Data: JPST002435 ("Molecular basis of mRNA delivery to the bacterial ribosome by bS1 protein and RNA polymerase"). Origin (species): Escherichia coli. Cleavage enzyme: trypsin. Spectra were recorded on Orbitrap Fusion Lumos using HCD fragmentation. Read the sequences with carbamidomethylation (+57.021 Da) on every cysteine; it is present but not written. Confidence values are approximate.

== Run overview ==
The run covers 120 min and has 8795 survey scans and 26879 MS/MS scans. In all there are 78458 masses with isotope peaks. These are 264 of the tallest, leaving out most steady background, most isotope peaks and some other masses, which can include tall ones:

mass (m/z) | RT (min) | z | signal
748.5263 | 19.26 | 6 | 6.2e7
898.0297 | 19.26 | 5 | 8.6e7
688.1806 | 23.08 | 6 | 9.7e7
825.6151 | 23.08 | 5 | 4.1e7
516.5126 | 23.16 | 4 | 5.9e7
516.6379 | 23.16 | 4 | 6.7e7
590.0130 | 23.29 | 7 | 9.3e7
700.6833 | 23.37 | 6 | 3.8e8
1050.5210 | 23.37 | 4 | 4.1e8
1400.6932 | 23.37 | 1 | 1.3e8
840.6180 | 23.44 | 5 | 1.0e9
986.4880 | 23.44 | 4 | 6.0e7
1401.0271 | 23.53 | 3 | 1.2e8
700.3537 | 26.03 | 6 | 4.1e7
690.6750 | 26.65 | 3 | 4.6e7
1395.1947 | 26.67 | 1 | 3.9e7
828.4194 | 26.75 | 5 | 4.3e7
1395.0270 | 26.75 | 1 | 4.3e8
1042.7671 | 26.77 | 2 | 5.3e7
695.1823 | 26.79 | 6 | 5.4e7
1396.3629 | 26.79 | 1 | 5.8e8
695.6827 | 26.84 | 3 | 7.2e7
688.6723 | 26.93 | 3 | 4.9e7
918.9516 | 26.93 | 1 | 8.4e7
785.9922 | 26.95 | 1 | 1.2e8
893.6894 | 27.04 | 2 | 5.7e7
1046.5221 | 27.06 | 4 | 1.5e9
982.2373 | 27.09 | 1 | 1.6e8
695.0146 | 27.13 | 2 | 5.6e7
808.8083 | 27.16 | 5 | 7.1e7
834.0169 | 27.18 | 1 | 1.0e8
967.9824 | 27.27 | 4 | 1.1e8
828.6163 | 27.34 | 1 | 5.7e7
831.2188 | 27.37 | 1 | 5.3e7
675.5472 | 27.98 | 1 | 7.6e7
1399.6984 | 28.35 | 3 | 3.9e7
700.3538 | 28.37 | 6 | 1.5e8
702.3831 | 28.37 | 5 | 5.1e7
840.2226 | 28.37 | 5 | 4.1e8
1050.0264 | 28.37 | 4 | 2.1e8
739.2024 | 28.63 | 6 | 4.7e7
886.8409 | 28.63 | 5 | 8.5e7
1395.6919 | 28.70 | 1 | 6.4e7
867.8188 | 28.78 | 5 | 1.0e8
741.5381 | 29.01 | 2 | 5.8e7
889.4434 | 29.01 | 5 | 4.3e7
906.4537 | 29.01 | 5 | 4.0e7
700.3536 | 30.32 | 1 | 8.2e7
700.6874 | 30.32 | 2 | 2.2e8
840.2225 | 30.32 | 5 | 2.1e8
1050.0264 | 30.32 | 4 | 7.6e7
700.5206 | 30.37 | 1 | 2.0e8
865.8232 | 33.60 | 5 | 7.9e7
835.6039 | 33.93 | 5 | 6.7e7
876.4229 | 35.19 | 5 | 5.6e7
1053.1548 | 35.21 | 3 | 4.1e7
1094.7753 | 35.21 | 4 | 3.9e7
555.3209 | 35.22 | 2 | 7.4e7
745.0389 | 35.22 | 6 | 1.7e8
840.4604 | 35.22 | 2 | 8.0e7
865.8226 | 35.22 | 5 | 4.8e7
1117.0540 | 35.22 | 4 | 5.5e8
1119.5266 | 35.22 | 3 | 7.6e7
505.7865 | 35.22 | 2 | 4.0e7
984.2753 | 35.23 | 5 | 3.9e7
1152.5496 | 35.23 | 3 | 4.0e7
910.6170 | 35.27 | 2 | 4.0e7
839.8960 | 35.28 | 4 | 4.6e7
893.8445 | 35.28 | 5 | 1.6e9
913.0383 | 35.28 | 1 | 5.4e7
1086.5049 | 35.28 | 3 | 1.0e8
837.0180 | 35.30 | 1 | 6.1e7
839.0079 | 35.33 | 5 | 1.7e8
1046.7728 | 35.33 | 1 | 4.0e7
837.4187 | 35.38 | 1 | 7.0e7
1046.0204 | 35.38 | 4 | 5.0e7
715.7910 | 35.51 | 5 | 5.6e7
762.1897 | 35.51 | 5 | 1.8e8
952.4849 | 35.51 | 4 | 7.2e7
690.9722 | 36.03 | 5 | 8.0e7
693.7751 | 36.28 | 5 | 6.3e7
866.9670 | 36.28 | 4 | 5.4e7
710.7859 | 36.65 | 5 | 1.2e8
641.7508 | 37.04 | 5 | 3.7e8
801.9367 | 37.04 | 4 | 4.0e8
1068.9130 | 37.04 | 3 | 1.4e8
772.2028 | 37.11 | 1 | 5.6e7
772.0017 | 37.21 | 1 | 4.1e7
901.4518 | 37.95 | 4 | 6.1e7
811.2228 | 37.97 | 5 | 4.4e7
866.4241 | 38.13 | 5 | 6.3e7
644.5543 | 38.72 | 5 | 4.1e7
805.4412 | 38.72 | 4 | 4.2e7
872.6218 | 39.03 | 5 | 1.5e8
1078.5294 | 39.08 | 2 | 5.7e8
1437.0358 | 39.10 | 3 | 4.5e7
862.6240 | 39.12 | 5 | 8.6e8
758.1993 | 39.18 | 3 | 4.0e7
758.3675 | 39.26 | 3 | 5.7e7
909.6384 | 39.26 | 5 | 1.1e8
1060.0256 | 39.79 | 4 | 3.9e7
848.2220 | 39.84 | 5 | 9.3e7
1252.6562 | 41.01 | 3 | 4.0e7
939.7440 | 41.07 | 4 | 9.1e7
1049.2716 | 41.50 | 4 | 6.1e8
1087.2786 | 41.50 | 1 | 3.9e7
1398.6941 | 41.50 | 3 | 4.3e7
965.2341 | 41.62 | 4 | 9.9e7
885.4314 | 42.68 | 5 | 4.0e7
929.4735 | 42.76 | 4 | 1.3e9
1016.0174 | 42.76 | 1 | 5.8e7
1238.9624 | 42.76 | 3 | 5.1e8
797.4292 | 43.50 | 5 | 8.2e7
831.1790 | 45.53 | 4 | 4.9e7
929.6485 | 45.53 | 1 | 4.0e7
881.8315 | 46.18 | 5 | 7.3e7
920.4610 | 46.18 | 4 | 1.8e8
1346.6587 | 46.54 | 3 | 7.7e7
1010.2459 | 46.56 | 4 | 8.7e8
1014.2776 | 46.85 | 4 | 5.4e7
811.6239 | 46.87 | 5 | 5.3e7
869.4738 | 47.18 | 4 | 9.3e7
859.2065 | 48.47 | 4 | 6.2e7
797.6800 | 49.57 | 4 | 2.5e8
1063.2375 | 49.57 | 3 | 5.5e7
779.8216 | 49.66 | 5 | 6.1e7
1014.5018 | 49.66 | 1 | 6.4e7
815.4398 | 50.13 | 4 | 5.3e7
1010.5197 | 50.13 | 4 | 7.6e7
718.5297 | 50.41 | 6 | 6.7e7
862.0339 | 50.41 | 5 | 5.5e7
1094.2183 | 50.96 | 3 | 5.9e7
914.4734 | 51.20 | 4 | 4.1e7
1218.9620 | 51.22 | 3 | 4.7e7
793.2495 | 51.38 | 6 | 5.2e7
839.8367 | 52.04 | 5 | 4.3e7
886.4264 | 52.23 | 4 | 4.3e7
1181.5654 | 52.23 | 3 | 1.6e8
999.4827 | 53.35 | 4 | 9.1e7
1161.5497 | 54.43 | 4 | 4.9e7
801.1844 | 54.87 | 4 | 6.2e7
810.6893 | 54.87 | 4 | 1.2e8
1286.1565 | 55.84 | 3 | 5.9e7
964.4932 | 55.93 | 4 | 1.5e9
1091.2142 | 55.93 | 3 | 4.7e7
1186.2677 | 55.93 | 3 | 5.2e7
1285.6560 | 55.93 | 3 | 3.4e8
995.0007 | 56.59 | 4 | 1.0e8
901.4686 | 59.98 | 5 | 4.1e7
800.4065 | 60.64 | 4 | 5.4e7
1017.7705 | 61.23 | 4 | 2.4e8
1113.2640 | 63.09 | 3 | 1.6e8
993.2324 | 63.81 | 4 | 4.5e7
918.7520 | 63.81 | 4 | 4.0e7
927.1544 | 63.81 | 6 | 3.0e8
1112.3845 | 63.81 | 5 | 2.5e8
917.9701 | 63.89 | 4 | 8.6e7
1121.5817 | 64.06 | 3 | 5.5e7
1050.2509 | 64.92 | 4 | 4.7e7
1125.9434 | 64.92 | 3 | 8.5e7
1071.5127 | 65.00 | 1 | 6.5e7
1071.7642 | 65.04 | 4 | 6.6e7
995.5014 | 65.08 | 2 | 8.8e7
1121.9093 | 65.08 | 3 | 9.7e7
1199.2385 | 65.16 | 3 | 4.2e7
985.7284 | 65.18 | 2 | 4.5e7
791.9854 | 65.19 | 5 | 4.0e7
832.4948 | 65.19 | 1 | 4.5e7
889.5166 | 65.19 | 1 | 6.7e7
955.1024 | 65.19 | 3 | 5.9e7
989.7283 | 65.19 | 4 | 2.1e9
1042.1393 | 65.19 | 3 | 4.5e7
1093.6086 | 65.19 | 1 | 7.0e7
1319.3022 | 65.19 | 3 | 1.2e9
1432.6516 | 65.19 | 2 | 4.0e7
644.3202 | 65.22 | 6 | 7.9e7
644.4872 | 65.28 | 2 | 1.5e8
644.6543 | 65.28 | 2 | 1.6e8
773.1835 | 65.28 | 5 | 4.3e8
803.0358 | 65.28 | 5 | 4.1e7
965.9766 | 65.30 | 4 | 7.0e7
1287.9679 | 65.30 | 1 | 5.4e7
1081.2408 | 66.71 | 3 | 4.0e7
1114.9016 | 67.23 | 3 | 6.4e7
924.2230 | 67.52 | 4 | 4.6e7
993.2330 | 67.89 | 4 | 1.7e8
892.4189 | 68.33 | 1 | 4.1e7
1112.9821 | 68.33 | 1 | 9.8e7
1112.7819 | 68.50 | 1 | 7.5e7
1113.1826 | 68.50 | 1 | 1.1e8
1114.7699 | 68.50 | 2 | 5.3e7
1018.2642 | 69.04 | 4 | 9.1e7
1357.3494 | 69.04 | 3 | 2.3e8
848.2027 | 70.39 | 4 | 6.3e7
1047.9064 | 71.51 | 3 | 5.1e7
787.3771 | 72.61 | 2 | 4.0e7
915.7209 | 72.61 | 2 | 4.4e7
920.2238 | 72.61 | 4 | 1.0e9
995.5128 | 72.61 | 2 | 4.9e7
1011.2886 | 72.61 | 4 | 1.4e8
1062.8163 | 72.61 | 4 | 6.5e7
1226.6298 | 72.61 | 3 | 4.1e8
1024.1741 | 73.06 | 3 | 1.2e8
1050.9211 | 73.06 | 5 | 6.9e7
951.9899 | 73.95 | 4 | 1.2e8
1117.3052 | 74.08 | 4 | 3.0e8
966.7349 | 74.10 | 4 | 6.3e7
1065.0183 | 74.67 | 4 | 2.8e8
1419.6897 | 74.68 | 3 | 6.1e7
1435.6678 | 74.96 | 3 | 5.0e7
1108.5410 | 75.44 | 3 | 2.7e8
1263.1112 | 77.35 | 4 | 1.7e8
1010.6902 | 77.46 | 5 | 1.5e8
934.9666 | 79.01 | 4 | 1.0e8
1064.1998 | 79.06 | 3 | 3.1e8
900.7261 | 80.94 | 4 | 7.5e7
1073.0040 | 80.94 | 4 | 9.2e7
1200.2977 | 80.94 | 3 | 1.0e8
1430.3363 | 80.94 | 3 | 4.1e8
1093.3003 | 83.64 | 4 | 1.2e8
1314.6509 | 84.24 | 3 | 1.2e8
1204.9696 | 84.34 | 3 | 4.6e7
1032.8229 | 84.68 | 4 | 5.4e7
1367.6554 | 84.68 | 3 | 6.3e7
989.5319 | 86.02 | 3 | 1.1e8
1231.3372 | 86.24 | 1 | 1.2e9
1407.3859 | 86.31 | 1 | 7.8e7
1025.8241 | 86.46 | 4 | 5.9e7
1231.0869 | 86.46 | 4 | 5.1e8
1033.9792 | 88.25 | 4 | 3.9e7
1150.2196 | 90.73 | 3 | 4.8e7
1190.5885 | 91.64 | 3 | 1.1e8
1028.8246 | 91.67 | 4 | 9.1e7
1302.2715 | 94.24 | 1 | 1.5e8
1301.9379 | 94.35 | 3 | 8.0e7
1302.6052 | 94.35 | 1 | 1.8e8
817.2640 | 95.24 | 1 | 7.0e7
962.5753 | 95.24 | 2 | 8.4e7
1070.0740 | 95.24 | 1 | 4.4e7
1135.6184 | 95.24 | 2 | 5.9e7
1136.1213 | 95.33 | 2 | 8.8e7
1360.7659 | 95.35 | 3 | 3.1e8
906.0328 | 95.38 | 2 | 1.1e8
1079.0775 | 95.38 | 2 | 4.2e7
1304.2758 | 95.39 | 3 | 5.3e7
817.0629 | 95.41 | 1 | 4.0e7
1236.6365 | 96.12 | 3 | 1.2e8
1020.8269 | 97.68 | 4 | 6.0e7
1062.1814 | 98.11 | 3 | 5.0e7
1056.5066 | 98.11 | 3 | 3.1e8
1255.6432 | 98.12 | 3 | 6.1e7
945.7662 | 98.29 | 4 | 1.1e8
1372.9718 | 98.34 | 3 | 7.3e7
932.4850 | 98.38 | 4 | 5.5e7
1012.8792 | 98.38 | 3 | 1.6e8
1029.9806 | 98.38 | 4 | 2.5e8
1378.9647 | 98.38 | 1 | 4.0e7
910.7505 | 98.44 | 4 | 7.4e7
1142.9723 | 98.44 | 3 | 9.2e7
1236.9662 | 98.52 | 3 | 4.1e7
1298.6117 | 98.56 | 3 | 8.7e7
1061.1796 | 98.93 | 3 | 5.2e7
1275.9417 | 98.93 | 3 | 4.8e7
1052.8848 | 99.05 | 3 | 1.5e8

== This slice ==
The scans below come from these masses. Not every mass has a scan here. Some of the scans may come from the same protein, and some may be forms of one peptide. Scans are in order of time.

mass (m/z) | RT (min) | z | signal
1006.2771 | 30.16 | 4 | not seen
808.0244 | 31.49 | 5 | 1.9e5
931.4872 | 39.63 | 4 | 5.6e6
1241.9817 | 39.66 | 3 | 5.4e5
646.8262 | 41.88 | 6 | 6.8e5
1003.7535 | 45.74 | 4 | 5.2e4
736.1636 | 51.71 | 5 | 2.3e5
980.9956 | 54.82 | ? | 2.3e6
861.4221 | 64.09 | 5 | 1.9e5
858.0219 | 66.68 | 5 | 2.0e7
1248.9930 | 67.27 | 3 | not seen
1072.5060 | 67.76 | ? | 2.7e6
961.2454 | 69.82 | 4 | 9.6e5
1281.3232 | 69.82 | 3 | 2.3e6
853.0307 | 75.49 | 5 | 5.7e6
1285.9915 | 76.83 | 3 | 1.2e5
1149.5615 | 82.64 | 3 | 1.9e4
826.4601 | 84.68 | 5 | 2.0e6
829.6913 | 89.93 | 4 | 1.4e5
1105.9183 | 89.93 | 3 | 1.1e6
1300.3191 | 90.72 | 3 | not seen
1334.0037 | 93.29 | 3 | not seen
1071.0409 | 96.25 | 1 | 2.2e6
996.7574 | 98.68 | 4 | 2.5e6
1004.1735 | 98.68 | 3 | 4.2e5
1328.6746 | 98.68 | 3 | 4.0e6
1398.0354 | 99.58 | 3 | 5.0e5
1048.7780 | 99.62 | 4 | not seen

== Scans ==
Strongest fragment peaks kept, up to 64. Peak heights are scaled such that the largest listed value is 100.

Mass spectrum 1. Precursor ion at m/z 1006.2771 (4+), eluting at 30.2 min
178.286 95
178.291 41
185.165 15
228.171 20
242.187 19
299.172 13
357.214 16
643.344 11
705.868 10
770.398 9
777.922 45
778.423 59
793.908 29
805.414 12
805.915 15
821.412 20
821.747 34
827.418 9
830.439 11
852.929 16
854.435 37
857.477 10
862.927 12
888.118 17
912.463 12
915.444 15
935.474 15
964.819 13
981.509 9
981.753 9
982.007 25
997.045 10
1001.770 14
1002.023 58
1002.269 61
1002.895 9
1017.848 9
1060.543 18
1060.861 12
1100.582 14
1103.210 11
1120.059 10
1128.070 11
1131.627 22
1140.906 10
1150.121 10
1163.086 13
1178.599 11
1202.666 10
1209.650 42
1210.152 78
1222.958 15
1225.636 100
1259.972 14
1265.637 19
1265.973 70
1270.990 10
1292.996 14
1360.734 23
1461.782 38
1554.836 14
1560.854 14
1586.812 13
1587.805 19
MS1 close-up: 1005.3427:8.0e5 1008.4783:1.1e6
Annotation: 1131.63 -> y10, 1202.67 -> y11, 1360.73 -> y13, 1461.78 -> y14, 1560.85 -> y15, 1265.64 -> y35+++, 981.51 -> y36++++, 228.17 -> b2, 357.21 -> b3, 705.87 -> b12++, 805.41 -> b14++, 862.93 -> b15++, 912.46 -> b16++, 1163.09 -> b21++, 821.41 -> b22+++, 854.44 -> b23+++, 888.12 -> b24+++, 242.19 -> y2-H2O, 1001.77 -> precursor-H2O++++, 1002.02 -> precursor-NH3++++, 805.92 -> b14++ isotope, 821.75 -> b22+++ isotope, 981.75 -> y36++++ isotope, 982.01 -> y36++++ 2nd isotope, 1002.27 -> precursor-NH3++++ isotope, 1265.97 -> y35+++ isotope
Match: VKESLEQRPDVEQADVSITEAHVTGTASAEQLIETIK
Confidence in the match: 90%

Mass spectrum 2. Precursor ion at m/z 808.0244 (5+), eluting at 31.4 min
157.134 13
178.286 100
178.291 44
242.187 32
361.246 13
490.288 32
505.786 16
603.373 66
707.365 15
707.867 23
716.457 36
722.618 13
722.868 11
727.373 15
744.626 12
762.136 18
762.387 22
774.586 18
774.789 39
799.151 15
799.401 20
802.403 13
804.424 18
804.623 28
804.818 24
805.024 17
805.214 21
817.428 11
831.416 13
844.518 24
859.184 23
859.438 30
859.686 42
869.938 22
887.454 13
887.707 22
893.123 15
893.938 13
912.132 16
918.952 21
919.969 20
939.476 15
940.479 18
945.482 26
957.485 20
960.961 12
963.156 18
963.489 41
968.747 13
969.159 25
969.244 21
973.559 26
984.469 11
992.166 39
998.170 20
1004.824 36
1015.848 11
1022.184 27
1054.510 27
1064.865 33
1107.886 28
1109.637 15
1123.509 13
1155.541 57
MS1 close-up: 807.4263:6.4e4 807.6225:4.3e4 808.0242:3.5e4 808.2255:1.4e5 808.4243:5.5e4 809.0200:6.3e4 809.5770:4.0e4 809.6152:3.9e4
Annotation: 361.25 -> y3, 490.29 -> y4, 603.37 -> y5, 716.46 -> y6, 844.52 -> y7, 973.56 -> y8, 869.94 -> b15++, 945.48 -> b26+++, 969.16 -> b27+++, 998.17 -> b28+++, 1064.87 -> b30+++, 242.19 -> y2-H2O, 804.42 -> precursor-H2O^5, 804.62 -> precursor-NH3^5, 804.82 -> precursor-NH3^5 isotope, 805.02 -> precursor-NH3^5 2nd isotope
Match: VKESLE[Methyl]QRPDVEQADVSITEAHVTGTASAEQLIETIK
Confidence in the match: 5%
Lower-ranked matches: VKESLEQRPDVE[Methyl]QADVSITEAHVTGTASAEQLIETIK (5%); VK[Methyl]ESLEQRPDVEQADVSITEAHVTGTASAEQLIETIK (5%); VKE[Methyl]SLEQRPDVEQADVSITEAHVTGTASAEQLIETIK (5%)
The site of the modification is ambiguous.

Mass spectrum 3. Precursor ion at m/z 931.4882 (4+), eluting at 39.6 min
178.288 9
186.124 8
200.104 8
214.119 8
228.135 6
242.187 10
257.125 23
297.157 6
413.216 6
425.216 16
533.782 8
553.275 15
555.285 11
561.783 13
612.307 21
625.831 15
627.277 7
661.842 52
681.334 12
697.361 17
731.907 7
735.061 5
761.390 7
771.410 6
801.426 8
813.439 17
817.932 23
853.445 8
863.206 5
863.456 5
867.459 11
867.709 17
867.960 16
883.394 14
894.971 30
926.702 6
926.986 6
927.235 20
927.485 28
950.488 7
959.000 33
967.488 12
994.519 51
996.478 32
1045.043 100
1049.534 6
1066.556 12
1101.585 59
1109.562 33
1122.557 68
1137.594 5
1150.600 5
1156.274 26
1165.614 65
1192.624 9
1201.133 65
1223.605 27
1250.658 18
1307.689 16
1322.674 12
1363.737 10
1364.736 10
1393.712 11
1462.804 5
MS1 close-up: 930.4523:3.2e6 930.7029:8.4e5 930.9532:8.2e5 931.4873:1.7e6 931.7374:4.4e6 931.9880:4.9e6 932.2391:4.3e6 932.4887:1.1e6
Annotation: 413.22 -> y8++, 1122.56 -> y11, 561.78 -> y11++, 1250.66 -> y12, 625.83 -> y12++, 1363.74 -> y13, 1462.80 -> y14, 731.91 -> y14++, 813.44 -> y15++, 894.97 -> y16++, 959.00 -> y17++, 994.52 -> y18++, 1045.04 -> y19++, 1101.59 -> y20++, 1165.61 -> y21++, 1201.13 -> y22++, 1307.69 -> y24++, 1156.27 -> y32+++, 867.46 -> y32++++, 257.13 -> b3, 425.22 -> b5, 553.28 -> b6, 681.33 -> b7, 883.39 -> b9, 996.48 -> b10, 1109.56 -> b11, 1223.61 -> b12, 1322.67 -> b13, 1393.71 -> b14, 950.49 -> y17-NH3++, 1192.62 -> y22-NH3++, 926.99 -> precursor-H2O++++, 927.24 -> precursor-NH3++++, 186.12 -> int(NV-CO), 200.10 -> int(AQ), 214.12 -> int(NV), 228.14 -> int(IN), 242.19 -> int(LK), 297.16 -> int(QPA), 627.28 -> int(PAQQSD), 867.71 -> y32++++ isotope, 867.96 -> y32++++ 2nd isotope, 927.49 -> precursor-NH3++++ isotope, 1364.74 -> y13 isotope
Match: AGQPAQQSDLINVAQLTAQYYVLKPEAGNAEHAVK
Confidence in the match: 99%

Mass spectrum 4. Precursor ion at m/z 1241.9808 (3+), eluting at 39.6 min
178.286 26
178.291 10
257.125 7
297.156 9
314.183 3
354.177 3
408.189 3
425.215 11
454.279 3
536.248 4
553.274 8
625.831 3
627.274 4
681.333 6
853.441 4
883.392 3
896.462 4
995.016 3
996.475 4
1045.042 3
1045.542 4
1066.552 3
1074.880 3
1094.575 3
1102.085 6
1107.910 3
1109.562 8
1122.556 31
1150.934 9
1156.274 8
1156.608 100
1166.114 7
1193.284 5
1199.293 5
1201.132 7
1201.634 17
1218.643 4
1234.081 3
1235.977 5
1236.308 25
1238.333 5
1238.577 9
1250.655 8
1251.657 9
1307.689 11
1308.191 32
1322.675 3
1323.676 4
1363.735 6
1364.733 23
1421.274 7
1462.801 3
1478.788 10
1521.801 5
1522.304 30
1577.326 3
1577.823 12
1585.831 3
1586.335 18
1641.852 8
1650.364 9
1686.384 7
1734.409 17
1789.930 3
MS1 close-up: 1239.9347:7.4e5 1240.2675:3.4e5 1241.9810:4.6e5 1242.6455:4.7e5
Against scan 3, the neutral mass is about 1.00 Da heavier. Recurring here: that scan's b10, b11, b13, y11, y12, y12++, y13 and y14. Shifted by that mass, divided by the ion's charge: that scan's y18++ to 995.02, y19++ to 1045.54, y20++ to 1102.09, y21++ to 1166.11, y22++ to 1201.63.
Annotation: 454.28 -> y4, 896.46 -> y9, 1122.56 -> y11, 1250.66 -> y12, 625.83 -> y12++, 1363.74 -> y13, 1462.80 -> y14, 995.02 -> y18++, 1045.54 -> y19++, 1102.09 -> y20++, 1166.11 -> y21++, 1201.63 -> y22++, 1308.19 -> y24++, 1364.73 -> y25++, 1421.27 -> y26++, 1478.79 -> y27++, 1522.30 -> y28++, 1586.34 -> y29++, 1650.36 -> y30++, 1734.41 -> y32++, 1156.61 -> y32+++, 1199.29 -> y33+++, 257.13 -> b3, 354.18 -> b4, 425.22 -> b5, 553.27 -> b6, 681.33 -> b7, 883.39 -> b9, 996.48 -> b10, 1109.56 -> b11, 1322.68 -> b13, 1577.33 -> y29-H2O++, 1577.82 -> y29-NH3++, 1641.85 -> y30-NH3++, 408.19 -> b5-NH3, 536.25 -> b6-NH3, 1789.93 -> b18-NH3, 1235.98 -> precursor-H2O+++, 1236.31 -> precursor-NH3+++, 297.16 -> int(QPA), 627.27 -> int(PAQQSD), 1251.66 -> y12 isotope, 1323.68 -> b13 isotope
Match: AGQPAQQSDLINVAQLTAQ[Deamidated]YYVLKPEAGNAEHAVK
Confidence in the match: 70%
Lower-ranked matches: AGQPAQQSDLINVAQ[Deamidated]LTAQYYVLKPEAGNAEHAVK (10%)
The site of the modification is ambiguous.

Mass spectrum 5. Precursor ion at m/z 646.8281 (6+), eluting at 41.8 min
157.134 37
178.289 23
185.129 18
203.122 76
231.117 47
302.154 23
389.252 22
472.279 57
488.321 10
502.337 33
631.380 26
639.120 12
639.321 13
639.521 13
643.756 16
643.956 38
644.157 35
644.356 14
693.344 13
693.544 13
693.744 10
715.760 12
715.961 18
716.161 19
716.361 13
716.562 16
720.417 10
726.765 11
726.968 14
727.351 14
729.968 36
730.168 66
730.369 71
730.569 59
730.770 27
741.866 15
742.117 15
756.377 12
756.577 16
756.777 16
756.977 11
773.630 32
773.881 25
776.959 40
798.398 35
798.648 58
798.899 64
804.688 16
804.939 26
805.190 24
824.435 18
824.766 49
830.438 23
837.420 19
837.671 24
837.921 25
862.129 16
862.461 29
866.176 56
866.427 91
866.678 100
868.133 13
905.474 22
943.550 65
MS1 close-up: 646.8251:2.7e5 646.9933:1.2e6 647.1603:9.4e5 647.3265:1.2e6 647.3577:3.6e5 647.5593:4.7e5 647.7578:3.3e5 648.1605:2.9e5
Annotation: 943.55 -> y9, 472.28 -> y9++, 231.12 -> b2, 302.15 -> b3, 203.12 -> a2
Match: VMALDGVVQTTERDEFIYHEMMTHVPLLAHGHAK
Confidence in the match: 60%

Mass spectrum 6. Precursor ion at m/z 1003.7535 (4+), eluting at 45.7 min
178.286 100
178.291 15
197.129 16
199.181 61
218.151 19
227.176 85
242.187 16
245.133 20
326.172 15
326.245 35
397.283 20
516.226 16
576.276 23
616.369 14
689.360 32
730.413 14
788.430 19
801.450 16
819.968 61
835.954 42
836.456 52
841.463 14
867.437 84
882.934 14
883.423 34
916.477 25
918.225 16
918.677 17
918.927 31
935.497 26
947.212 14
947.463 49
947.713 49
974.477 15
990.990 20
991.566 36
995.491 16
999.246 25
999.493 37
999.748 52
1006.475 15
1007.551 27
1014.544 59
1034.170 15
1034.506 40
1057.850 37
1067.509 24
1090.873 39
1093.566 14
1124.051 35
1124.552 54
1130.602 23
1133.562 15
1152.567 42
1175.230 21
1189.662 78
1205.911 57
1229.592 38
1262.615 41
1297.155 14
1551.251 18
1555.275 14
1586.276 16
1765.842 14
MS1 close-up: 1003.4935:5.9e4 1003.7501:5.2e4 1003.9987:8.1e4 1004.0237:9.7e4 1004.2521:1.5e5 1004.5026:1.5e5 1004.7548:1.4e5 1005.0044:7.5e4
Annotation: 1014.54 -> y8, 1297.16 -> y21++, 1034.17 -> y26+++, 1586.28 -> y27++, 1057.85 -> y27+++, 1090.87 -> y28+++, 1133.56 -> y30+++, 1152.57 -> y31+++, 1205.91 -> y32+++, 1229.59 -> y33+++, 1262.62 -> y34+++, 947.21 -> y34++++, 227.18 -> b2, 326.25 -> b3, 397.28 -> b4, 841.46 -> b9, 199.18 -> a2, 999.25 -> precursor-H2O++++, 999.49 -> precursor-NH3++++, 326.17 -> int(PVE), 516.23 -> int(LCQN), 947.46 -> y34++++ isotope, 947.71 -> y34++++ 2nd isotope, 999.75 -> precursor-NH3++++ isotope, 1034.51 -> y26+++ isotope
Match: IIVACGGAVATSTM[Oxidation]AAEEIKELCQNHNIPVELIQCR
Confidence in the match: 90%
Apparently also in the isolation window: EAPEGTVKDIKEQEVYMGEIPLMTDNGTFVINGTER (4+), giving 576.28 -> y5, 689.36 -> y6, 788.43 -> y7, 935.50 -> y8, 1093.57 -> y10

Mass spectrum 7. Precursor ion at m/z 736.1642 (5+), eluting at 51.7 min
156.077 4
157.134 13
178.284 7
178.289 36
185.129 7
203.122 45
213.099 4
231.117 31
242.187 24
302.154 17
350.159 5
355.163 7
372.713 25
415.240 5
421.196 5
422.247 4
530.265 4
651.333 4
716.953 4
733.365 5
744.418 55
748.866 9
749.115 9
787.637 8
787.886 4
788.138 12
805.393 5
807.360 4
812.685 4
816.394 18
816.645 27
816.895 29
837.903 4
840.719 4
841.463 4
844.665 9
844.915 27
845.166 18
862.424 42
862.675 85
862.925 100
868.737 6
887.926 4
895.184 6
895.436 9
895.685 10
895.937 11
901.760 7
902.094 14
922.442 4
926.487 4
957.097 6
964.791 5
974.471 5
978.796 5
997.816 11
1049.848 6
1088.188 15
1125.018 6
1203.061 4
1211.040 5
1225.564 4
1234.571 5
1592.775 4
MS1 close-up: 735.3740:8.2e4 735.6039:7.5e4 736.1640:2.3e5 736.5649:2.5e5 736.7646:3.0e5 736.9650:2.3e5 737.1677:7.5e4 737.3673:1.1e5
Annotation: 156.08 -> y1, 213.10 -> y2, 350.16 -> y3, 421.20 -> y4, 744.42 -> y7, 372.71 -> y7++, 422.25 -> y8++, 805.39 -> y14++, 964.79 -> y24+++, 997.82 -> y25+++, 1049.85 -> y27+++, 1088.19 -> y28+++, 231.12 -> b2, 302.15 -> b3, 415.24 -> b4, 530.27 -> b5, 887.93 -> b16-NH3++, 203.12 -> a2
Match: VMALDGVVQTTERDEFIYHEMMTHVPLLAHGH
Confidence in the match: 90%

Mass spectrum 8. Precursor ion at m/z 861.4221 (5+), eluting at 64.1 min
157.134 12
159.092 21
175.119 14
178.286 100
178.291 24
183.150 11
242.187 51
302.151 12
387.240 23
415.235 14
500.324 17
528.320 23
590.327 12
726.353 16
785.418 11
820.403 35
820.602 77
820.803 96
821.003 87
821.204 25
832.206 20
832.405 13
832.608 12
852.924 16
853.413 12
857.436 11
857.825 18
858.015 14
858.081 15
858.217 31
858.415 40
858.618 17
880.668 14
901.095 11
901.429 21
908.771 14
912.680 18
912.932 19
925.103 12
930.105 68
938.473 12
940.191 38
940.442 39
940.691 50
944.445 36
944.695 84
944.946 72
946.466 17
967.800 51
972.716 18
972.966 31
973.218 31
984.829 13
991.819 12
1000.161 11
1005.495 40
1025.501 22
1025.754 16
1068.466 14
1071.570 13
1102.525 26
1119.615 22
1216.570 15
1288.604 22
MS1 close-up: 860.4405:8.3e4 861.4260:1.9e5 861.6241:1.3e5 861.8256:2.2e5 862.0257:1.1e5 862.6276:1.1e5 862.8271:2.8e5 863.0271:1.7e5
Annotation: 175.12 -> y1, 590.33 -> y6, 1068.47 -> y10, 858.08 -> y24+++, 901.10 -> y25+++, 930.11 -> y26+++, 967.80 -> y27+++, 1005.50 -> y28+++, 820.40 -> y37^5, 302.15 -> b3, 415.24 -> b4, 528.32 -> b5, 785.42 -> b7, 1102.53 -> b10, 1288.60 -> b11, 387.24 -> a4, 500.32 -> a5, 159.09 -> immonium W, 820.60 -> y37^5 isotope, 820.80 -> y37^5 2nd isotope, 821.00 -> y37^5 3rd isotope, 858.42 -> y24+++ isotope, 901.43 -> y25+++ isotope
Match: FGPLIQEMDAWLLSEGTHLRPYETLGAHADTM[Oxidation]DGVTGTR via the M+1 peak
Confidence in the match: 90%

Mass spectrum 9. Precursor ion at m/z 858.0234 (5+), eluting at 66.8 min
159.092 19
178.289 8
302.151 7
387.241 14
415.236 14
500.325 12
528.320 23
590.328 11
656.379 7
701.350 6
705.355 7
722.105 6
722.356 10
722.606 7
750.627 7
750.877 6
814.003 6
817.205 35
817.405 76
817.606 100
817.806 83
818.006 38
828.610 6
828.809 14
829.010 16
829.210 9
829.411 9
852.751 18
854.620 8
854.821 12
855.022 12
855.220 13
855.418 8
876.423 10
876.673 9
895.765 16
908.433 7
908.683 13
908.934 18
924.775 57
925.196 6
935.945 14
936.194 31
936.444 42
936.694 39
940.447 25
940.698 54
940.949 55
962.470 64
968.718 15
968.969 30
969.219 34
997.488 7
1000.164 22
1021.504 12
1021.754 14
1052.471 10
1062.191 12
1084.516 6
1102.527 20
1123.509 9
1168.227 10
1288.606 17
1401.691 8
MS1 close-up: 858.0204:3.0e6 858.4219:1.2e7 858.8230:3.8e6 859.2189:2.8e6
Annotation: 590.33 -> y6, 705.36 -> y7, 1052.47 -> y10, 1123.51 -> y11, 852.75 -> y24+++, 895.77 -> y25+++, 924.78 -> y26+++, 962.47 -> y27+++, 1000.16 -> y28+++, 1062.19 -> y29+++, 817.21 -> y37^5, 828.61 -> y38^5, 302.15 -> b3, 415.24 -> b4, 528.32 -> b5, 656.38 -> b6, 1102.53 -> b10, 1288.61 -> b11, 1401.69 -> b12, 1084.52 -> b10-H2O, 387.24 -> a4, 500.33 -> a5, 854.62 -> precursor-NH3^5, 159.09 -> immonium W, 817.41 -> y37^5 isotope, 817.61 -> y37^5 2nd isotope, 817.81 -> y37^5 3rd isotope, 828.81 -> y38^5 isotope, 829.01 -> y38^5 2nd isotope, 829.21 -> y38^5 3rd isotope, 854.82 -> precursor-NH3^5 isotope, 855.02 -> precursor-NH3^5 2nd isotope, 855.22 -> precursor-NH3^5 3rd isotope
Match: FGPLIQEMDAWLLSEGTHLRPYETLGAHADTMDGVTGTR
Confidence in the match: 90%

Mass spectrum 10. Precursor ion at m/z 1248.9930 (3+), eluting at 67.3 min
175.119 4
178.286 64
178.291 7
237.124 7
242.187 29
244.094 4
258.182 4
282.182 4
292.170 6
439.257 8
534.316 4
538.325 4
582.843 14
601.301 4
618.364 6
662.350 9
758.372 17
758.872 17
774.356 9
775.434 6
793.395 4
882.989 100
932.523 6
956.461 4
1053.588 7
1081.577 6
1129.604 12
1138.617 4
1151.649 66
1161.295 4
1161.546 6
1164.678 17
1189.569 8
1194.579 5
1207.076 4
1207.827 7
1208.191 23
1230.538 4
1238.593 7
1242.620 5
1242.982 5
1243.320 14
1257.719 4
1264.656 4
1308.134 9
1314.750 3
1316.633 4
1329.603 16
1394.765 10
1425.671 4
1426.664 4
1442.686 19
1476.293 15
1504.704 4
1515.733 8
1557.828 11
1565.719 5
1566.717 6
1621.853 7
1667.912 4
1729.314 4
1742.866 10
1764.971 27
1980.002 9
Annotation: 175.12 -> y1, 534.32 -> y10++, 1164.68 -> y11, 582.84 -> y11++, 1667.91 -> y16, 1764.97 -> y17, 882.99 -> y17++, 932.52 -> y18++, 1053.59 -> y20++, 1151.65 -> y22++, 1208.19 -> y23++, 1257.72 -> y24++, 1314.75 -> y25++, 1394.77 -> y26++, 1476.29 -> y27++, 1557.83 -> y28++, 1621.85 -> y29++, 793.40 -> b7, 956.46 -> b8, 1230.54 -> b10, 1329.60 -> b11, 1442.69 -> b12, 1980.00 -> b17, 282.18 -> b3-H2O, 1425.67 -> b12-NH3, 1242.98 -> precursor-NH3+++, 439.26 -> int(PVLE), 538.33 -> int(PVLEV), 601.30 -> int(PPSAFT), 1243.32 -> precursor-NH3+++ isotope, 1426.66 -> b12-NH3 isotope
Match: LSVMAQYYCNVIPVLEVPPSAFTPPPKVDSAVVR via the M+1 peak
Confidence in the match: 90%

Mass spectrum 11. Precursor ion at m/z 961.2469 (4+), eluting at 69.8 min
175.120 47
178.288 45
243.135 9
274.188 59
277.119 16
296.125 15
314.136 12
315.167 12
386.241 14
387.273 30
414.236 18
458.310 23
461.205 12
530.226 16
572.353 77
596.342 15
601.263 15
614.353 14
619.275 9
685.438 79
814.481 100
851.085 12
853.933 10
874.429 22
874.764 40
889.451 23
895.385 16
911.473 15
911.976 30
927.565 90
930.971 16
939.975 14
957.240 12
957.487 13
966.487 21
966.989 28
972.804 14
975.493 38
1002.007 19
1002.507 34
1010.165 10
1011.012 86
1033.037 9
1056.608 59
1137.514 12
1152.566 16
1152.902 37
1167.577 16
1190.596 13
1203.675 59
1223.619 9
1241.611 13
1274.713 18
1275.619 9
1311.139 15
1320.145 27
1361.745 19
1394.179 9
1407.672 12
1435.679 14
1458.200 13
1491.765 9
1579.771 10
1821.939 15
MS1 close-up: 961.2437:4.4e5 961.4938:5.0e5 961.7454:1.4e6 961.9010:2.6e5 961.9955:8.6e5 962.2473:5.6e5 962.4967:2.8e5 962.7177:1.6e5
Annotation: 175.12 -> y1, 274.19 -> y2, 387.27 -> y3, 458.31 -> y4, 572.35 -> y5, 685.44 -> y6, 814.48 -> y7, 927.57 -> y8, 1056.61 -> y9, 1203.68 -> y10, 1274.71 -> y11, 1361.75 -> y12, 1821.94 -> y16, 911.47 -> y16++, 1033.04 -> y19++, 315.17 -> b3, 414.24 -> b4, 614.35 -> b6, 1491.77 -> b15, 853.93 -> b17++, 889.45 -> b18++, 939.98 -> b19++, 975.49 -> b20++, 1011.01 -> b21++, 1167.58 -> b24++, 1320.15 -> b27++, 1458.20 -> b29++, 596.34 -> b6-H2O, 930.97 -> b19-H2O++, 966.49 -> b20-H2O++, 966.99 -> b20-NH3++, 1002.01 -> b21-H2O++, 1002.51 -> b21-NH3++, 1275.62 -> b26-H2O++, 1311.14 -> b27-H2O++, 386.24 -> a4, 243.14 -> int(EL), 277.12 -> int(EF), 296.13 -> int(PSE-H2O), 314.14 -> int(PSE), 461.21 -> int(PSEF), 619.28 -> int(PSEFSA), 911.98 -> y16++ isotope
Match: LSNVTVGAGMVHEPVSQATAAPSEFSAFELELNALVR
Confidence in the match: 99%

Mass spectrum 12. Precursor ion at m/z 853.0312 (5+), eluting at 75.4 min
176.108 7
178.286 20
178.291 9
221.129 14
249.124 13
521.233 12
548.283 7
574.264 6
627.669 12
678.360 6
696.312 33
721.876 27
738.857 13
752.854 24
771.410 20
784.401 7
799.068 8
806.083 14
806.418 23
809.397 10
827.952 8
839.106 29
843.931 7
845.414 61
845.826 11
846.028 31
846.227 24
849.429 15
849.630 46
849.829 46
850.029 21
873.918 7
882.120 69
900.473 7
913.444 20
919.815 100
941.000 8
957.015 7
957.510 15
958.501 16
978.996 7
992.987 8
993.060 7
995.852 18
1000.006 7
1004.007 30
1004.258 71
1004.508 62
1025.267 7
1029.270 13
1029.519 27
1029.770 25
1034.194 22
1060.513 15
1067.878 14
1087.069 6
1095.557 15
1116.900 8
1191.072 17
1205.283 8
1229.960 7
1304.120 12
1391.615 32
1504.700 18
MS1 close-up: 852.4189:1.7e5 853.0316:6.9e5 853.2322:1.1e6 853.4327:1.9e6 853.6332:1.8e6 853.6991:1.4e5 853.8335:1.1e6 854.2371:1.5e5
Annotation: 521.23 -> y5, 845.41 -> y8, 958.50 -> y9, 1095.56 -> y10, 548.28 -> y10++, 678.36 -> y12++, 721.88 -> y13++, 771.41 -> y14++, 827.95 -> y15++, 941.00 -> y17++, 627.67 -> y17+++, 806.08 -> y21+++, 839.11 -> y22+++, 882.12 -> y23+++, 919.82 -> y24+++, 957.51 -> y25+++, 995.85 -> y26+++, 1034.19 -> y27+++, 1067.88 -> y28+++, 1116.90 -> y29+++, 1229.96 -> y32+++, 249.12 -> b2, 574.26 -> b5, 784.40 -> b7, 913.44 -> b8, 1060.51 -> b9, 1391.62 -> b12, 696.31 -> b12++, 1504.70 -> b13, 752.85 -> b13++, 809.40 -> b14++, 873.92 -> b15++, 1191.07 -> b20++, 1304.12 -> b22++, 221.13 -> a2, 849.43 -> precursor-H2O^5, 849.63 -> precursor-NH3^5, 806.42 -> y21+++ isotope, 849.83 -> precursor-NH3^5 isotope, 850.03 -> precursor-NH3^5 2nd isotope
Match: FTTSHPIEFTDDIIEVYRDTPELVSFLHLPVQSGSDR
Confidence in the match: 99%

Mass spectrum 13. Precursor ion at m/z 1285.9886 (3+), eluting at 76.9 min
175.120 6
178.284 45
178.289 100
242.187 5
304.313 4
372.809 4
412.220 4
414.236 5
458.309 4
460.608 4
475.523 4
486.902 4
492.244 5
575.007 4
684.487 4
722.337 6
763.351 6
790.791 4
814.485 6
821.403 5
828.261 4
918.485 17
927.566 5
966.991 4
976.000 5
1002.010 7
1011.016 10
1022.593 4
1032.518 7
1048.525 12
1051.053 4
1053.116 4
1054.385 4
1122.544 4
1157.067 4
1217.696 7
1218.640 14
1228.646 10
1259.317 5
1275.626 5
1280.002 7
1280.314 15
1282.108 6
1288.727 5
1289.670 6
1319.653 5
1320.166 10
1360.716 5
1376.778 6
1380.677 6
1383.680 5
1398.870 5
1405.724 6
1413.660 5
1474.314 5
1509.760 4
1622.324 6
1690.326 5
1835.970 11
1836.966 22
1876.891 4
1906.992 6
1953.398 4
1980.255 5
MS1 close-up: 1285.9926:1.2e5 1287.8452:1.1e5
Annotation: 175.12 -> y1, 458.31 -> y4, 814.49 -> y7, 927.57 -> y8, 1217.70 -> y10, 1288.73 -> y11, 1835.97 -> y16, 918.49 -> y16++, 1906.99 -> y17, 414.24 -> b4, 1011.02 -> b21++, 1320.17 -> b27++, 1405.72 -> y26-NH3++, 966.99 -> b20-NH3++, 1002.01 -> b21-H2O++, 1275.63 -> b26-H2O++, 1280.00 -> precursor-H2O+++, 1280.31 -> precursor-NH3+++, 412.22 -> int(PVSQ), 1836.97 -> y16 isotope
Match: LSNVTVGAGMVHEPVSQATAAPSEFSAFE[Methyl]LELNALVR
Confidence in the match: 40%

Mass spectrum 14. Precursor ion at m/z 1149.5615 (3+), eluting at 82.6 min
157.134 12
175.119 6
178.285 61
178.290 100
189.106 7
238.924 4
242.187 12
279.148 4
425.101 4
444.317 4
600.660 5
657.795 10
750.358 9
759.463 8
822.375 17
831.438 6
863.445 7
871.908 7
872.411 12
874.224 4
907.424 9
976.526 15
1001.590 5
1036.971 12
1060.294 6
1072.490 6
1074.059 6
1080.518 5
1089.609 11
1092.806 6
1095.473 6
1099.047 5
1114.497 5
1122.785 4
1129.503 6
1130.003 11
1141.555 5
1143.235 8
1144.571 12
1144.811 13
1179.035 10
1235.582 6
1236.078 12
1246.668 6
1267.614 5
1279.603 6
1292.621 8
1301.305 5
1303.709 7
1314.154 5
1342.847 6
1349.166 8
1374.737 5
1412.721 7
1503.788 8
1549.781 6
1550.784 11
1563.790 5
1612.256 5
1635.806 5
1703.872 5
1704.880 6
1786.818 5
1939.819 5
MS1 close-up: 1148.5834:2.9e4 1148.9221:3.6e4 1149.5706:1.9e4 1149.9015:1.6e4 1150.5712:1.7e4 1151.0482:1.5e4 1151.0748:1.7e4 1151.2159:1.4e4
Annotation: 175.12 -> y1, 750.36 -> y6, 863.45 -> y7, 976.53 -> y8, 1089.61 -> y9, 1303.71 -> y11, 1374.74 -> y12, 1503.79 -> y13, 1703.87 -> y15, 872.41 -> b16++, 1036.97 -> b19++, 1072.49 -> b20++, 1130.00 -> b21++, 1236.08 -> b23++, 1292.62 -> b24++, 1349.17 -> b25++, 1704.88 -> y15 isotope
Match: M[Oxidation]ADLLDATHGYQ[Ammonia-loss]LTDVAEEADVLLLNTCSIR
Confidence in the match: 30%

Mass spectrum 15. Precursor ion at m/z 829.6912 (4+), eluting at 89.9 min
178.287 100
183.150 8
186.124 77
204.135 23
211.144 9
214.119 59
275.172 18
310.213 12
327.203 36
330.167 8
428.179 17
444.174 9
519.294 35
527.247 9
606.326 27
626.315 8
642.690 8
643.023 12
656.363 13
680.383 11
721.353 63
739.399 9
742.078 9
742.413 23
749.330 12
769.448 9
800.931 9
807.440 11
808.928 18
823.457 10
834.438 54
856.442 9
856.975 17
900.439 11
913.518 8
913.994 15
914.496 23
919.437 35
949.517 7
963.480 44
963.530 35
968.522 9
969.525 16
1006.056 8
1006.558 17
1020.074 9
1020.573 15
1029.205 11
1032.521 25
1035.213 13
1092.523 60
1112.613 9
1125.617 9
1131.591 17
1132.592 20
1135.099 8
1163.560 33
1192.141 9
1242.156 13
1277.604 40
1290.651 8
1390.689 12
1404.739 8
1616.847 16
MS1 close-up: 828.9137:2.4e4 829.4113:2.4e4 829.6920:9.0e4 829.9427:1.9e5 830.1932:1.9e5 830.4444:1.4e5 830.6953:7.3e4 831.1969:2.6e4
Annotation: 204.14 -> y2, 275.17 -> y3, 519.29 -> y5, 606.33 -> y6, 721.35 -> y7, 834.44 -> y8, 963.48 -> y9, 1092.52 -> y10, 1163.56 -> y11, 1277.60 -> y12, 1390.69 -> y13, 214.12 -> b2, 327.20 -> b3, 656.36 -> b6, 769.45 -> b7, 969.53 -> b9, 1125.62 -> b11, 1616.85 -> b15, 808.93 -> b15++, 913.99 -> b17++, 963.53 -> b18++, 1020.07 -> b19++, 1112.61 -> b21++, 823.46 -> b8-NH3, 186.12 -> a2, 183.15 -> int(PI-CO), 211.14 -> int(PI), 310.21 -> int(PIV), 330.17 -> int(ISE), 444.17 -> int(NAEE), 914.50 -> b17++ isotope, 1020.57 -> b19++ isotope
Match: NVISELLAEGVHWPAPIVINAEEIDSPFAGK
Confidence in the match: 99%

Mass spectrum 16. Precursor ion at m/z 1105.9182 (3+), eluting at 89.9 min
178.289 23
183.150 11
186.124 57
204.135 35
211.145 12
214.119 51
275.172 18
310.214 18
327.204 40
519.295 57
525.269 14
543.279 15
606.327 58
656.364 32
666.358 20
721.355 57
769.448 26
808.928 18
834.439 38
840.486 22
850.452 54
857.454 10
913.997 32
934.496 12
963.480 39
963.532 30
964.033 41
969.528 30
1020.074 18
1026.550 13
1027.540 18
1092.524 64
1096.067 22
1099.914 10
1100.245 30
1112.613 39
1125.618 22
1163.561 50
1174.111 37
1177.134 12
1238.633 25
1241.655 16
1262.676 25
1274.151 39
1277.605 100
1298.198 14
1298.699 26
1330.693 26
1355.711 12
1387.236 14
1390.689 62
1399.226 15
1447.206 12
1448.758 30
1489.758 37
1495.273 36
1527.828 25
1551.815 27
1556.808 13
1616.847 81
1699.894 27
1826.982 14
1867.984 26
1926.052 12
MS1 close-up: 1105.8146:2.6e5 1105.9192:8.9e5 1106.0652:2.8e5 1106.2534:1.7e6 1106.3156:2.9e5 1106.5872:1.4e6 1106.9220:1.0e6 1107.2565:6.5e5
Same neutral mass as scan 15, in a different charge state and at about the same time. Shared peaks include scan 15's y6, y7, y8, y9, y10, y11, y12 and y13.
Annotation: 204.14 -> y2, 275.17 -> y3, 519.30 -> y5, 606.33 -> y6, 721.36 -> y7, 834.44 -> y8, 963.48 -> y9, 1092.52 -> y10, 1163.56 -> y11, 1277.61 -> y12, 1390.69 -> y13, 1489.76 -> y14, 1699.89 -> y16, 850.45 -> y16++, 1867.98 -> y18, 934.50 -> y18++, 1027.54 -> y19++, 1096.07 -> y20++, 1174.11 -> y22++, 1238.63 -> y23++, 1274.15 -> y24++, 1330.69 -> y25++, 1387.24 -> y26++, 1495.27 -> y28++, 1551.82 -> y29++, 214.12 -> b2, 327.20 -> b3, 543.28 -> b5, 656.36 -> b6, 769.45 -> b7, 840.49 -> b8, 969.53 -> b9, 1026.55 -> b10, 1125.62 -> b11, 1262.68 -> b12, 1448.76 -> b13, 1616.85 -> b15, 808.93 -> b15++, 857.45 -> b16++, 1826.98 -> b17, 914.00 -> b17++, 1926.05 -> b18, 963.53 -> b18++, 1020.07 -> b19++, 1112.61 -> b21++, 1177.13 -> b22++, 1241.66 -> b23++, 1298.20 -> b24++, 1355.71 -> b25++, 1399.23 -> b26++, 1556.81 -> b29++, 525.27 -> b5-H2O, 186.12 -> a2, 1099.91 -> precursor-H2O+++, 1100.25 -> precursor-NH3+++, 183.15 -> int(PI-CO), 211.15 -> int(PI), 310.21 -> int(PIV), 964.03 -> b18++ isotope, 1298.70 -> b24++ isotope
Match: NVISELLAEGVHWPAPIVINAEEIDSPFAGK
Confidence in the match: 99%

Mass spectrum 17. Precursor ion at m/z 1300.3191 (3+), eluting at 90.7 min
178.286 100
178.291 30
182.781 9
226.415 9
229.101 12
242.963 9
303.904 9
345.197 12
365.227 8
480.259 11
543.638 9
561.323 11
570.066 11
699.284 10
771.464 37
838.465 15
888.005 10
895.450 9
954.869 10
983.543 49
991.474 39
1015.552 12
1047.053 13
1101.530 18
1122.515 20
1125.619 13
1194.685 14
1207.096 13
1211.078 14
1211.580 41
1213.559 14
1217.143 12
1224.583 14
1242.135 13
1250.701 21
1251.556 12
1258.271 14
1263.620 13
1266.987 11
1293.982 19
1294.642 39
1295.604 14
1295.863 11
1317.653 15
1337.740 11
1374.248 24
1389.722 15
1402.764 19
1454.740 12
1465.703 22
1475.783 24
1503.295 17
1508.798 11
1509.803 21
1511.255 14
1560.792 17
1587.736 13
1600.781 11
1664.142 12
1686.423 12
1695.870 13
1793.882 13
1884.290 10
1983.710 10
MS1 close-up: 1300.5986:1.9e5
Annotation: 991.47 -> y8, 1122.52 -> y9, 1251.56 -> y10, 1389.72 -> y24++, 1511.26 -> y26++, 1560.79 -> y27++, 1263.62 -> b12, 1454.74 -> b26++, 1294.64 -> precursor-NH3+++
Match: TTFAMNLVENAAMLQDKPVLIFSLEMPSEQIMMR
Confidence in the match: 60%

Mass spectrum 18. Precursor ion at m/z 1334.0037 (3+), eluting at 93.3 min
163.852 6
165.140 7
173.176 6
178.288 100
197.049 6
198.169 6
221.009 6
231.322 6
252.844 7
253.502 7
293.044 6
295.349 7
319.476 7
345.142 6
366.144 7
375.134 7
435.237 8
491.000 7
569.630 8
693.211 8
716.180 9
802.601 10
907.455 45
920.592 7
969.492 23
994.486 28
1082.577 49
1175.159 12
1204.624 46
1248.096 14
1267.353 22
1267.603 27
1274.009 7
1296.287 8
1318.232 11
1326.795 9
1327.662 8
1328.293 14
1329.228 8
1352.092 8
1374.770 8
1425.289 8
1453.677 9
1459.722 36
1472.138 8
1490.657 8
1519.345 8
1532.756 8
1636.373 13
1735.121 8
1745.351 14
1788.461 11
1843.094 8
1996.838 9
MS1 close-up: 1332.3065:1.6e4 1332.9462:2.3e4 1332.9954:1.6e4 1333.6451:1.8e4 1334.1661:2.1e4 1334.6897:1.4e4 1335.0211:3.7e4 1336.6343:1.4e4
Annotation: 907.46 -> y8, 994.49 -> y9, 1204.62 -> y11, 1532.76 -> y14, 1459.72 -> y27++, 969.49 -> b10, 1082.58 -> b11
Match: GDLLLAADEALPAVQSASVDVVWM[Oxidation]AEQPLSPGQSYDIK
Confidence in the match: 60%

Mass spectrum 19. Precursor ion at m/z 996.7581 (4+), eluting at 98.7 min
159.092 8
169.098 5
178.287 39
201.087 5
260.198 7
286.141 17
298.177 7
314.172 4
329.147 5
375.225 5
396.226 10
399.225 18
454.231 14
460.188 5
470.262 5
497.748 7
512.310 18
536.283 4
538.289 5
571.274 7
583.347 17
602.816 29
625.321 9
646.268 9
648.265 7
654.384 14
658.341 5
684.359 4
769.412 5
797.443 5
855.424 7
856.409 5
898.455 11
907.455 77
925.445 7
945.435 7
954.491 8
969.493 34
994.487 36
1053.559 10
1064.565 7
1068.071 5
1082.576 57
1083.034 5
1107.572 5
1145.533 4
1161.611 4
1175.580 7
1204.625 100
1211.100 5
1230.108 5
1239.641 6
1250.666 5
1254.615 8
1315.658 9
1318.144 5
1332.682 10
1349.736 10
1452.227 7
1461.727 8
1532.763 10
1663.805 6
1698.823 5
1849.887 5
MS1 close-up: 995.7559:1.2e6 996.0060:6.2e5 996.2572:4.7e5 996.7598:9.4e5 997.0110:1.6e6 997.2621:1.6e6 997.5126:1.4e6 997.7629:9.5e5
Annotation: 260.20 -> y2, 375.23 -> y3, 538.29 -> y4, 625.32 -> y5, 907.46 -> y8, 454.23 -> y8++, 994.49 -> y9, 497.75 -> y9++, 1107.57 -> y10, 1204.63 -> y11, 602.82 -> y11++, 1332.68 -> y12, 1461.73 -> y13, 1532.76 -> y14, 1663.81 -> y15, 1849.89 -> y16, 925.45 -> y16++, 1318.14 -> y24++, 286.14 -> b3, 399.23 -> b4, 512.31 -> b5, 583.35 -> b6, 654.38 -> b7, 769.41 -> b8, 898.46 -> b9, 969.49 -> b10, 1082.58 -> b11, 1250.67 -> b13, 1349.74 -> b14, 1315.66 -> y12-NH3, 1064.57 -> b11-H2O, 1161.61 -> b12-H2O, 169.10 -> int(PA), 201.09 -> int(EA), 298.18 -> int(PLS), 314.17 -> int(EAL), 329.15 -> int(AEQ), 396.23 -> int(PAVQ), 460.19 -> int(MAEQ), 648.27 -> int(PGQSYD), 159.09 -> immonium W
Match: GDLLLAADEALPAVQSASVDVVWMAEQPLSPGQSYDIK
Confidence in the match: 99%

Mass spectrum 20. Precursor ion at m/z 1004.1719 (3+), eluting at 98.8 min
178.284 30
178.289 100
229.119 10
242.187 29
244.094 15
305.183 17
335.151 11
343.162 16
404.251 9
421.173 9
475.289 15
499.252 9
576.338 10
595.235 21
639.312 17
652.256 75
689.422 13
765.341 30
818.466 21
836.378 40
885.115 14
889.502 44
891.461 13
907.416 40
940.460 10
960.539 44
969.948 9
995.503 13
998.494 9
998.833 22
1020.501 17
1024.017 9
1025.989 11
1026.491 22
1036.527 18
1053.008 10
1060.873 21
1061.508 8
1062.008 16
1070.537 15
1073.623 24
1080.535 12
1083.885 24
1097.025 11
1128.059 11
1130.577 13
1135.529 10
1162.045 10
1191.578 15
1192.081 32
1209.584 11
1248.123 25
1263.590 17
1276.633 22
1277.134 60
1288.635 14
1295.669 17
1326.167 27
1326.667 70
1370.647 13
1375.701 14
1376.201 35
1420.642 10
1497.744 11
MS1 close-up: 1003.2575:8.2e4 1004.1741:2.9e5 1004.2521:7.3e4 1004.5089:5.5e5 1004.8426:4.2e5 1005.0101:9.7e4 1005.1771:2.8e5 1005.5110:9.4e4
Annotation: 305.18 -> y3, 404.25 -> y4, 475.29 -> y5, 576.34 -> y6, 689.42 -> y7, 818.47 -> y8, 889.50 -> y9, 960.54 -> y10, 1073.62 -> y11, 1295.67 -> y24++, 421.17 -> b4, 1420.64 -> b13, 1025.99 -> b18++, 1061.51 -> b19++, 1097.03 -> b20++, 1209.58 -> b22-NH3++, 998.49 -> precursor-NH3+++, 998.83 -> precursor-NH3+++ isotope, 1026.49 -> b18++ isotope, 1062.01 -> b19++ isotope
Match: FDGTPWSTDKDGIIMCLLAAEITAVTGK
Confidence in the match: 90%

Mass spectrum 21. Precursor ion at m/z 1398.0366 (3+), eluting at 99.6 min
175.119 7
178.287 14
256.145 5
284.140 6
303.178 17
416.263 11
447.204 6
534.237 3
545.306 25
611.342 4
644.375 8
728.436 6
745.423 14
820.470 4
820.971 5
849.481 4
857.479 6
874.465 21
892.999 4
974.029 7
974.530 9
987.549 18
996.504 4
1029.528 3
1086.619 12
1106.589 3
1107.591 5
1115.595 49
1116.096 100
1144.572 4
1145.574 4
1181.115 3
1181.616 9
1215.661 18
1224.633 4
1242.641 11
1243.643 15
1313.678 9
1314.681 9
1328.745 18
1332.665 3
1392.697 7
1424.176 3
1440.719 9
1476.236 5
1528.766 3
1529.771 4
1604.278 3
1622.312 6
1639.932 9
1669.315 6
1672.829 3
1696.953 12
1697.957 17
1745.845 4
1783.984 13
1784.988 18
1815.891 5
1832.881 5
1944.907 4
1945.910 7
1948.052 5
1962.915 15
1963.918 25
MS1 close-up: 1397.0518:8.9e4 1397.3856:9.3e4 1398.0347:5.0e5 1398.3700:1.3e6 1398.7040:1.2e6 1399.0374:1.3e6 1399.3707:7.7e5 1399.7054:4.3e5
Annotation: 175.12 -> y1, 303.18 -> y2, 416.26 -> y3, 545.31 -> y4, 644.38 -> y5, 745.42 -> y6, 874.47 -> y7, 987.55 -> y8, 1086.62 -> y9, 1215.66 -> y10, 1328.75 -> y11, 1639.93 -> y14, 820.47 -> y14++, 1696.95 -> y15, 1783.98 -> y16, 974.03 -> y17++, 1115.60 -> y19++, 1181.12 -> y20++, 1224.63 -> y21++, 1332.67 -> y23++, 728.44 -> b7, 857.48 -> b8, 1029.53 -> b10, 1242.64 -> b12, 1313.68 -> b13, 1528.77 -> b15, 1962.92 -> b19, 1106.59 -> y19-H2O++, 1815.89 -> y33-H2O++, 1944.91 -> b19-H2O, 256.15 -> int(PW-CO), 284.14 -> int(PW), 447.20 -> int(PWY), 534.24 -> int(PWYS), 611.34 -> int(PLSALE), 820.97 -> y14++ isotope, 974.53 -> y17++ isotope, 1116.10 -> y19++ isotope, 1243.64 -> b12 isotope, 1314.68 -> b13 isotope, 1529.77 -> b15 isotope, 1697.96 -> y15 isotope, 1784.99 -> y16 isotope, 1945.91 -> b19-H2O isotope, 1963.92 -> b19 isotope
Match: FVPLSALEGDNVASQSESMPWYSGPTLLEVLETVEIQR
Confidence in the match: 99%

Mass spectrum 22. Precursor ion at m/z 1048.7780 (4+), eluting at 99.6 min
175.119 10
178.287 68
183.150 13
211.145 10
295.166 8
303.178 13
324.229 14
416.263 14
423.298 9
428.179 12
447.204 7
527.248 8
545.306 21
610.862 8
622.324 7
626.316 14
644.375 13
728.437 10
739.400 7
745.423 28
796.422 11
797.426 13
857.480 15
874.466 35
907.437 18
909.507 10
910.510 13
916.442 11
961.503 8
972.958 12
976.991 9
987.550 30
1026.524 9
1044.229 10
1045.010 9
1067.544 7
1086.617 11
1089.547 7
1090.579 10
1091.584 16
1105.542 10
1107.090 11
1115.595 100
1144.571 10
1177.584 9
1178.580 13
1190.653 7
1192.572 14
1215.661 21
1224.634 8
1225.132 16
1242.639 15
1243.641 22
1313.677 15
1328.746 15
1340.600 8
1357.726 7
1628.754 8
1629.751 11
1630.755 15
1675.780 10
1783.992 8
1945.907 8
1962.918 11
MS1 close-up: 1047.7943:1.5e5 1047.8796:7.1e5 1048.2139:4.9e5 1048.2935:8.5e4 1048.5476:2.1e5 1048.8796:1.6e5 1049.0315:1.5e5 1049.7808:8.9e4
Same neutral mass as scan 21, in a different charge state and at about the same time. The peaks in common include that scan's y7, y8, y9, y10, y11, y16, y19++ and y21++.
Annotation: 175.12 -> y1, 303.18 -> y2, 416.26 -> y3, 545.31 -> y4, 644.38 -> y5, 745.42 -> y6, 874.47 -> y7, 987.55 -> y8, 1086.62 -> y9, 1215.66 -> y10, 1328.75 -> y11, 1783.99 -> y16, 1115.60 -> y19++, 1224.63 -> y21++, 728.44 -> b7, 857.48 -> b8, 1242.64 -> b12, 1313.68 -> b13, 1962.92 -> b19, 1107.09 -> y19-NH3++, 1945.91 -> b19-NH3, 183.15 -> int(PL-CO), 211.15 -> int(PL), 447.20 -> int(PWY), 1225.13 -> y21++ isotope, 1243.64 -> b12 isotope
Match: FVPLSALEGDNVASQSESMPWYSGPTLLEVLETVEIQR
Confidence in the match: 90%

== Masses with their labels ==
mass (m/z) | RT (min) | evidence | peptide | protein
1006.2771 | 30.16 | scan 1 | VKESLEQRPDVEQADVSITEAHVTGTASAEQLIETIK | copA
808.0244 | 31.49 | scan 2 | VKESLE[Methyl]QRPDVEQADVSITEAHVTGTASAEQLIETIK (only a guess) | copA, if the peptide is right
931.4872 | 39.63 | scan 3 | AGQPAQQSDLINVAQLTAQYYVLKPEAGNAEHAVK | pgm
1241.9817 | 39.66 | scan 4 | AGQPAQQSDLINVAQLTAQ[Deamidated]YYVLKPEAGNAEHAVK (uncertain) | pgm, if the peptide is right
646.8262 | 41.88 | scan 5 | VMALDGVVQTTERDEFIYHEMMTHVPLLAHGHAK (uncertain) | speE, if the peptide is right
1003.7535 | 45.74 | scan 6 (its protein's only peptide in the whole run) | IIVACGGAVATSTM[Oxidation]AAEEIKELCQNHNIPVELIQCR | gatB (rests on one peptide)
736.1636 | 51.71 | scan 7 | VMALDGVVQTTERDEFIYHEMMTHVPLLAHGH | speE
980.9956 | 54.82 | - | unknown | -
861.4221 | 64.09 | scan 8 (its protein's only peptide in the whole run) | FGPLIQEMDAWLLSEGTHLRPYETLGAHADTM[Oxidation]DGVTGTR via the M+1 peak | glgB (rests on one peptide)
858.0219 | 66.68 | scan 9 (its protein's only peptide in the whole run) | FGPLIQEMDAWLLSEGTHLRPYETLGAHADTMDGVTGTR | glgB (rests on one peptide)
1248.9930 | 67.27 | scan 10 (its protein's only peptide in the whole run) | LSVMAQYYCNVIPVLEVPPSAFTPPPKVDSAVVR via the M+1 peak | rsmA (rests on one peptide)
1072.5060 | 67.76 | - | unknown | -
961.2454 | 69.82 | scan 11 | LSNVTVGAGMVHEPVSQATAAPSEFSAFELELNALVR | cysN
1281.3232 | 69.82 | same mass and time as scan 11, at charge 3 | LSNVTVGAGMVHEPVSQATAAPSEFSAFELELNALVR | cysN
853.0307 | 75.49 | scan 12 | FTTSHPIEFTDDIIEVYRDTPELVSFLHLPVQSGSDR | miaB
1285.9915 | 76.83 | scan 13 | LSNVTVGAGMVHEPVSQATAAPSEFSAFE[Methyl]LELNALVR (only a guess) | cysN, if the peptide is right
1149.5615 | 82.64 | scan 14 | M[Oxidation]ADLLDATHGYQ[Ammonia-loss]LTDVAEEADVLLLNTCSIR (only a guess) | miaB, if the peptide is right
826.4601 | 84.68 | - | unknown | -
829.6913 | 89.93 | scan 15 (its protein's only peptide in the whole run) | NVISELLAEGVHWPAPIVINAEEIDSPFAGK | ligA (rests on one peptide)
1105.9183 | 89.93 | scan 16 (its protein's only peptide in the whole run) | NVISELLAEGVHWPAPIVINAEEIDSPFAGK | ligA (rests on one peptide)
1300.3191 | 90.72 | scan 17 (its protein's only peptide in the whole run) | TTFAMNLVENAAMLQDKPVLIFSLEMPSEQIMMR (uncertain) | dnaB, if the peptide is right (rests on one peptide)
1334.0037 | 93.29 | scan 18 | GDLLLAADEALPAVQSASVDVVWM[Oxidation]AEQPLSPGQSYDIK (uncertain) | cysN, if the peptide is right
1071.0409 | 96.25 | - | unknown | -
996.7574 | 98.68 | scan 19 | GDLLLAADEALPAVQSASVDVVWMAEQPLSPGQSYDIK | cysN
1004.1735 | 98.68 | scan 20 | FDGTPWSTDKDGIIMCLLAAEITAVTGK | pgm
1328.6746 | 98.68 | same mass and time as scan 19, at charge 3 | GDLLLAADEALPAVQSASVDVVWMAEQPLSPGQSYDIK | cysN
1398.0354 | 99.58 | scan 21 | FVPLSALEGDNVASQSESMPWYSGPTLLEVLETVEIQR | cysN
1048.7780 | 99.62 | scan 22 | FVPLSALEGDNVASQSESMPWYSGPTLLEVLETVEIQR | cysN

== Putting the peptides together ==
- Scans 3 and 20: 2 peptides of Phosphoglucomutase (pgm, P36938). These scans cover residues 7-41 and 400-427 of its 546 residues. Scan 4 may belong here too.
- Scans 11, 19, 21 and 22: 3 peptides of Sulfate adenylyltransferase subunit 1 (cysN, Q8X7X7). These scans cover residues 202-239, 321-358 and 424-460 of its 475 residues. Scans 13 and 18 may belong here too.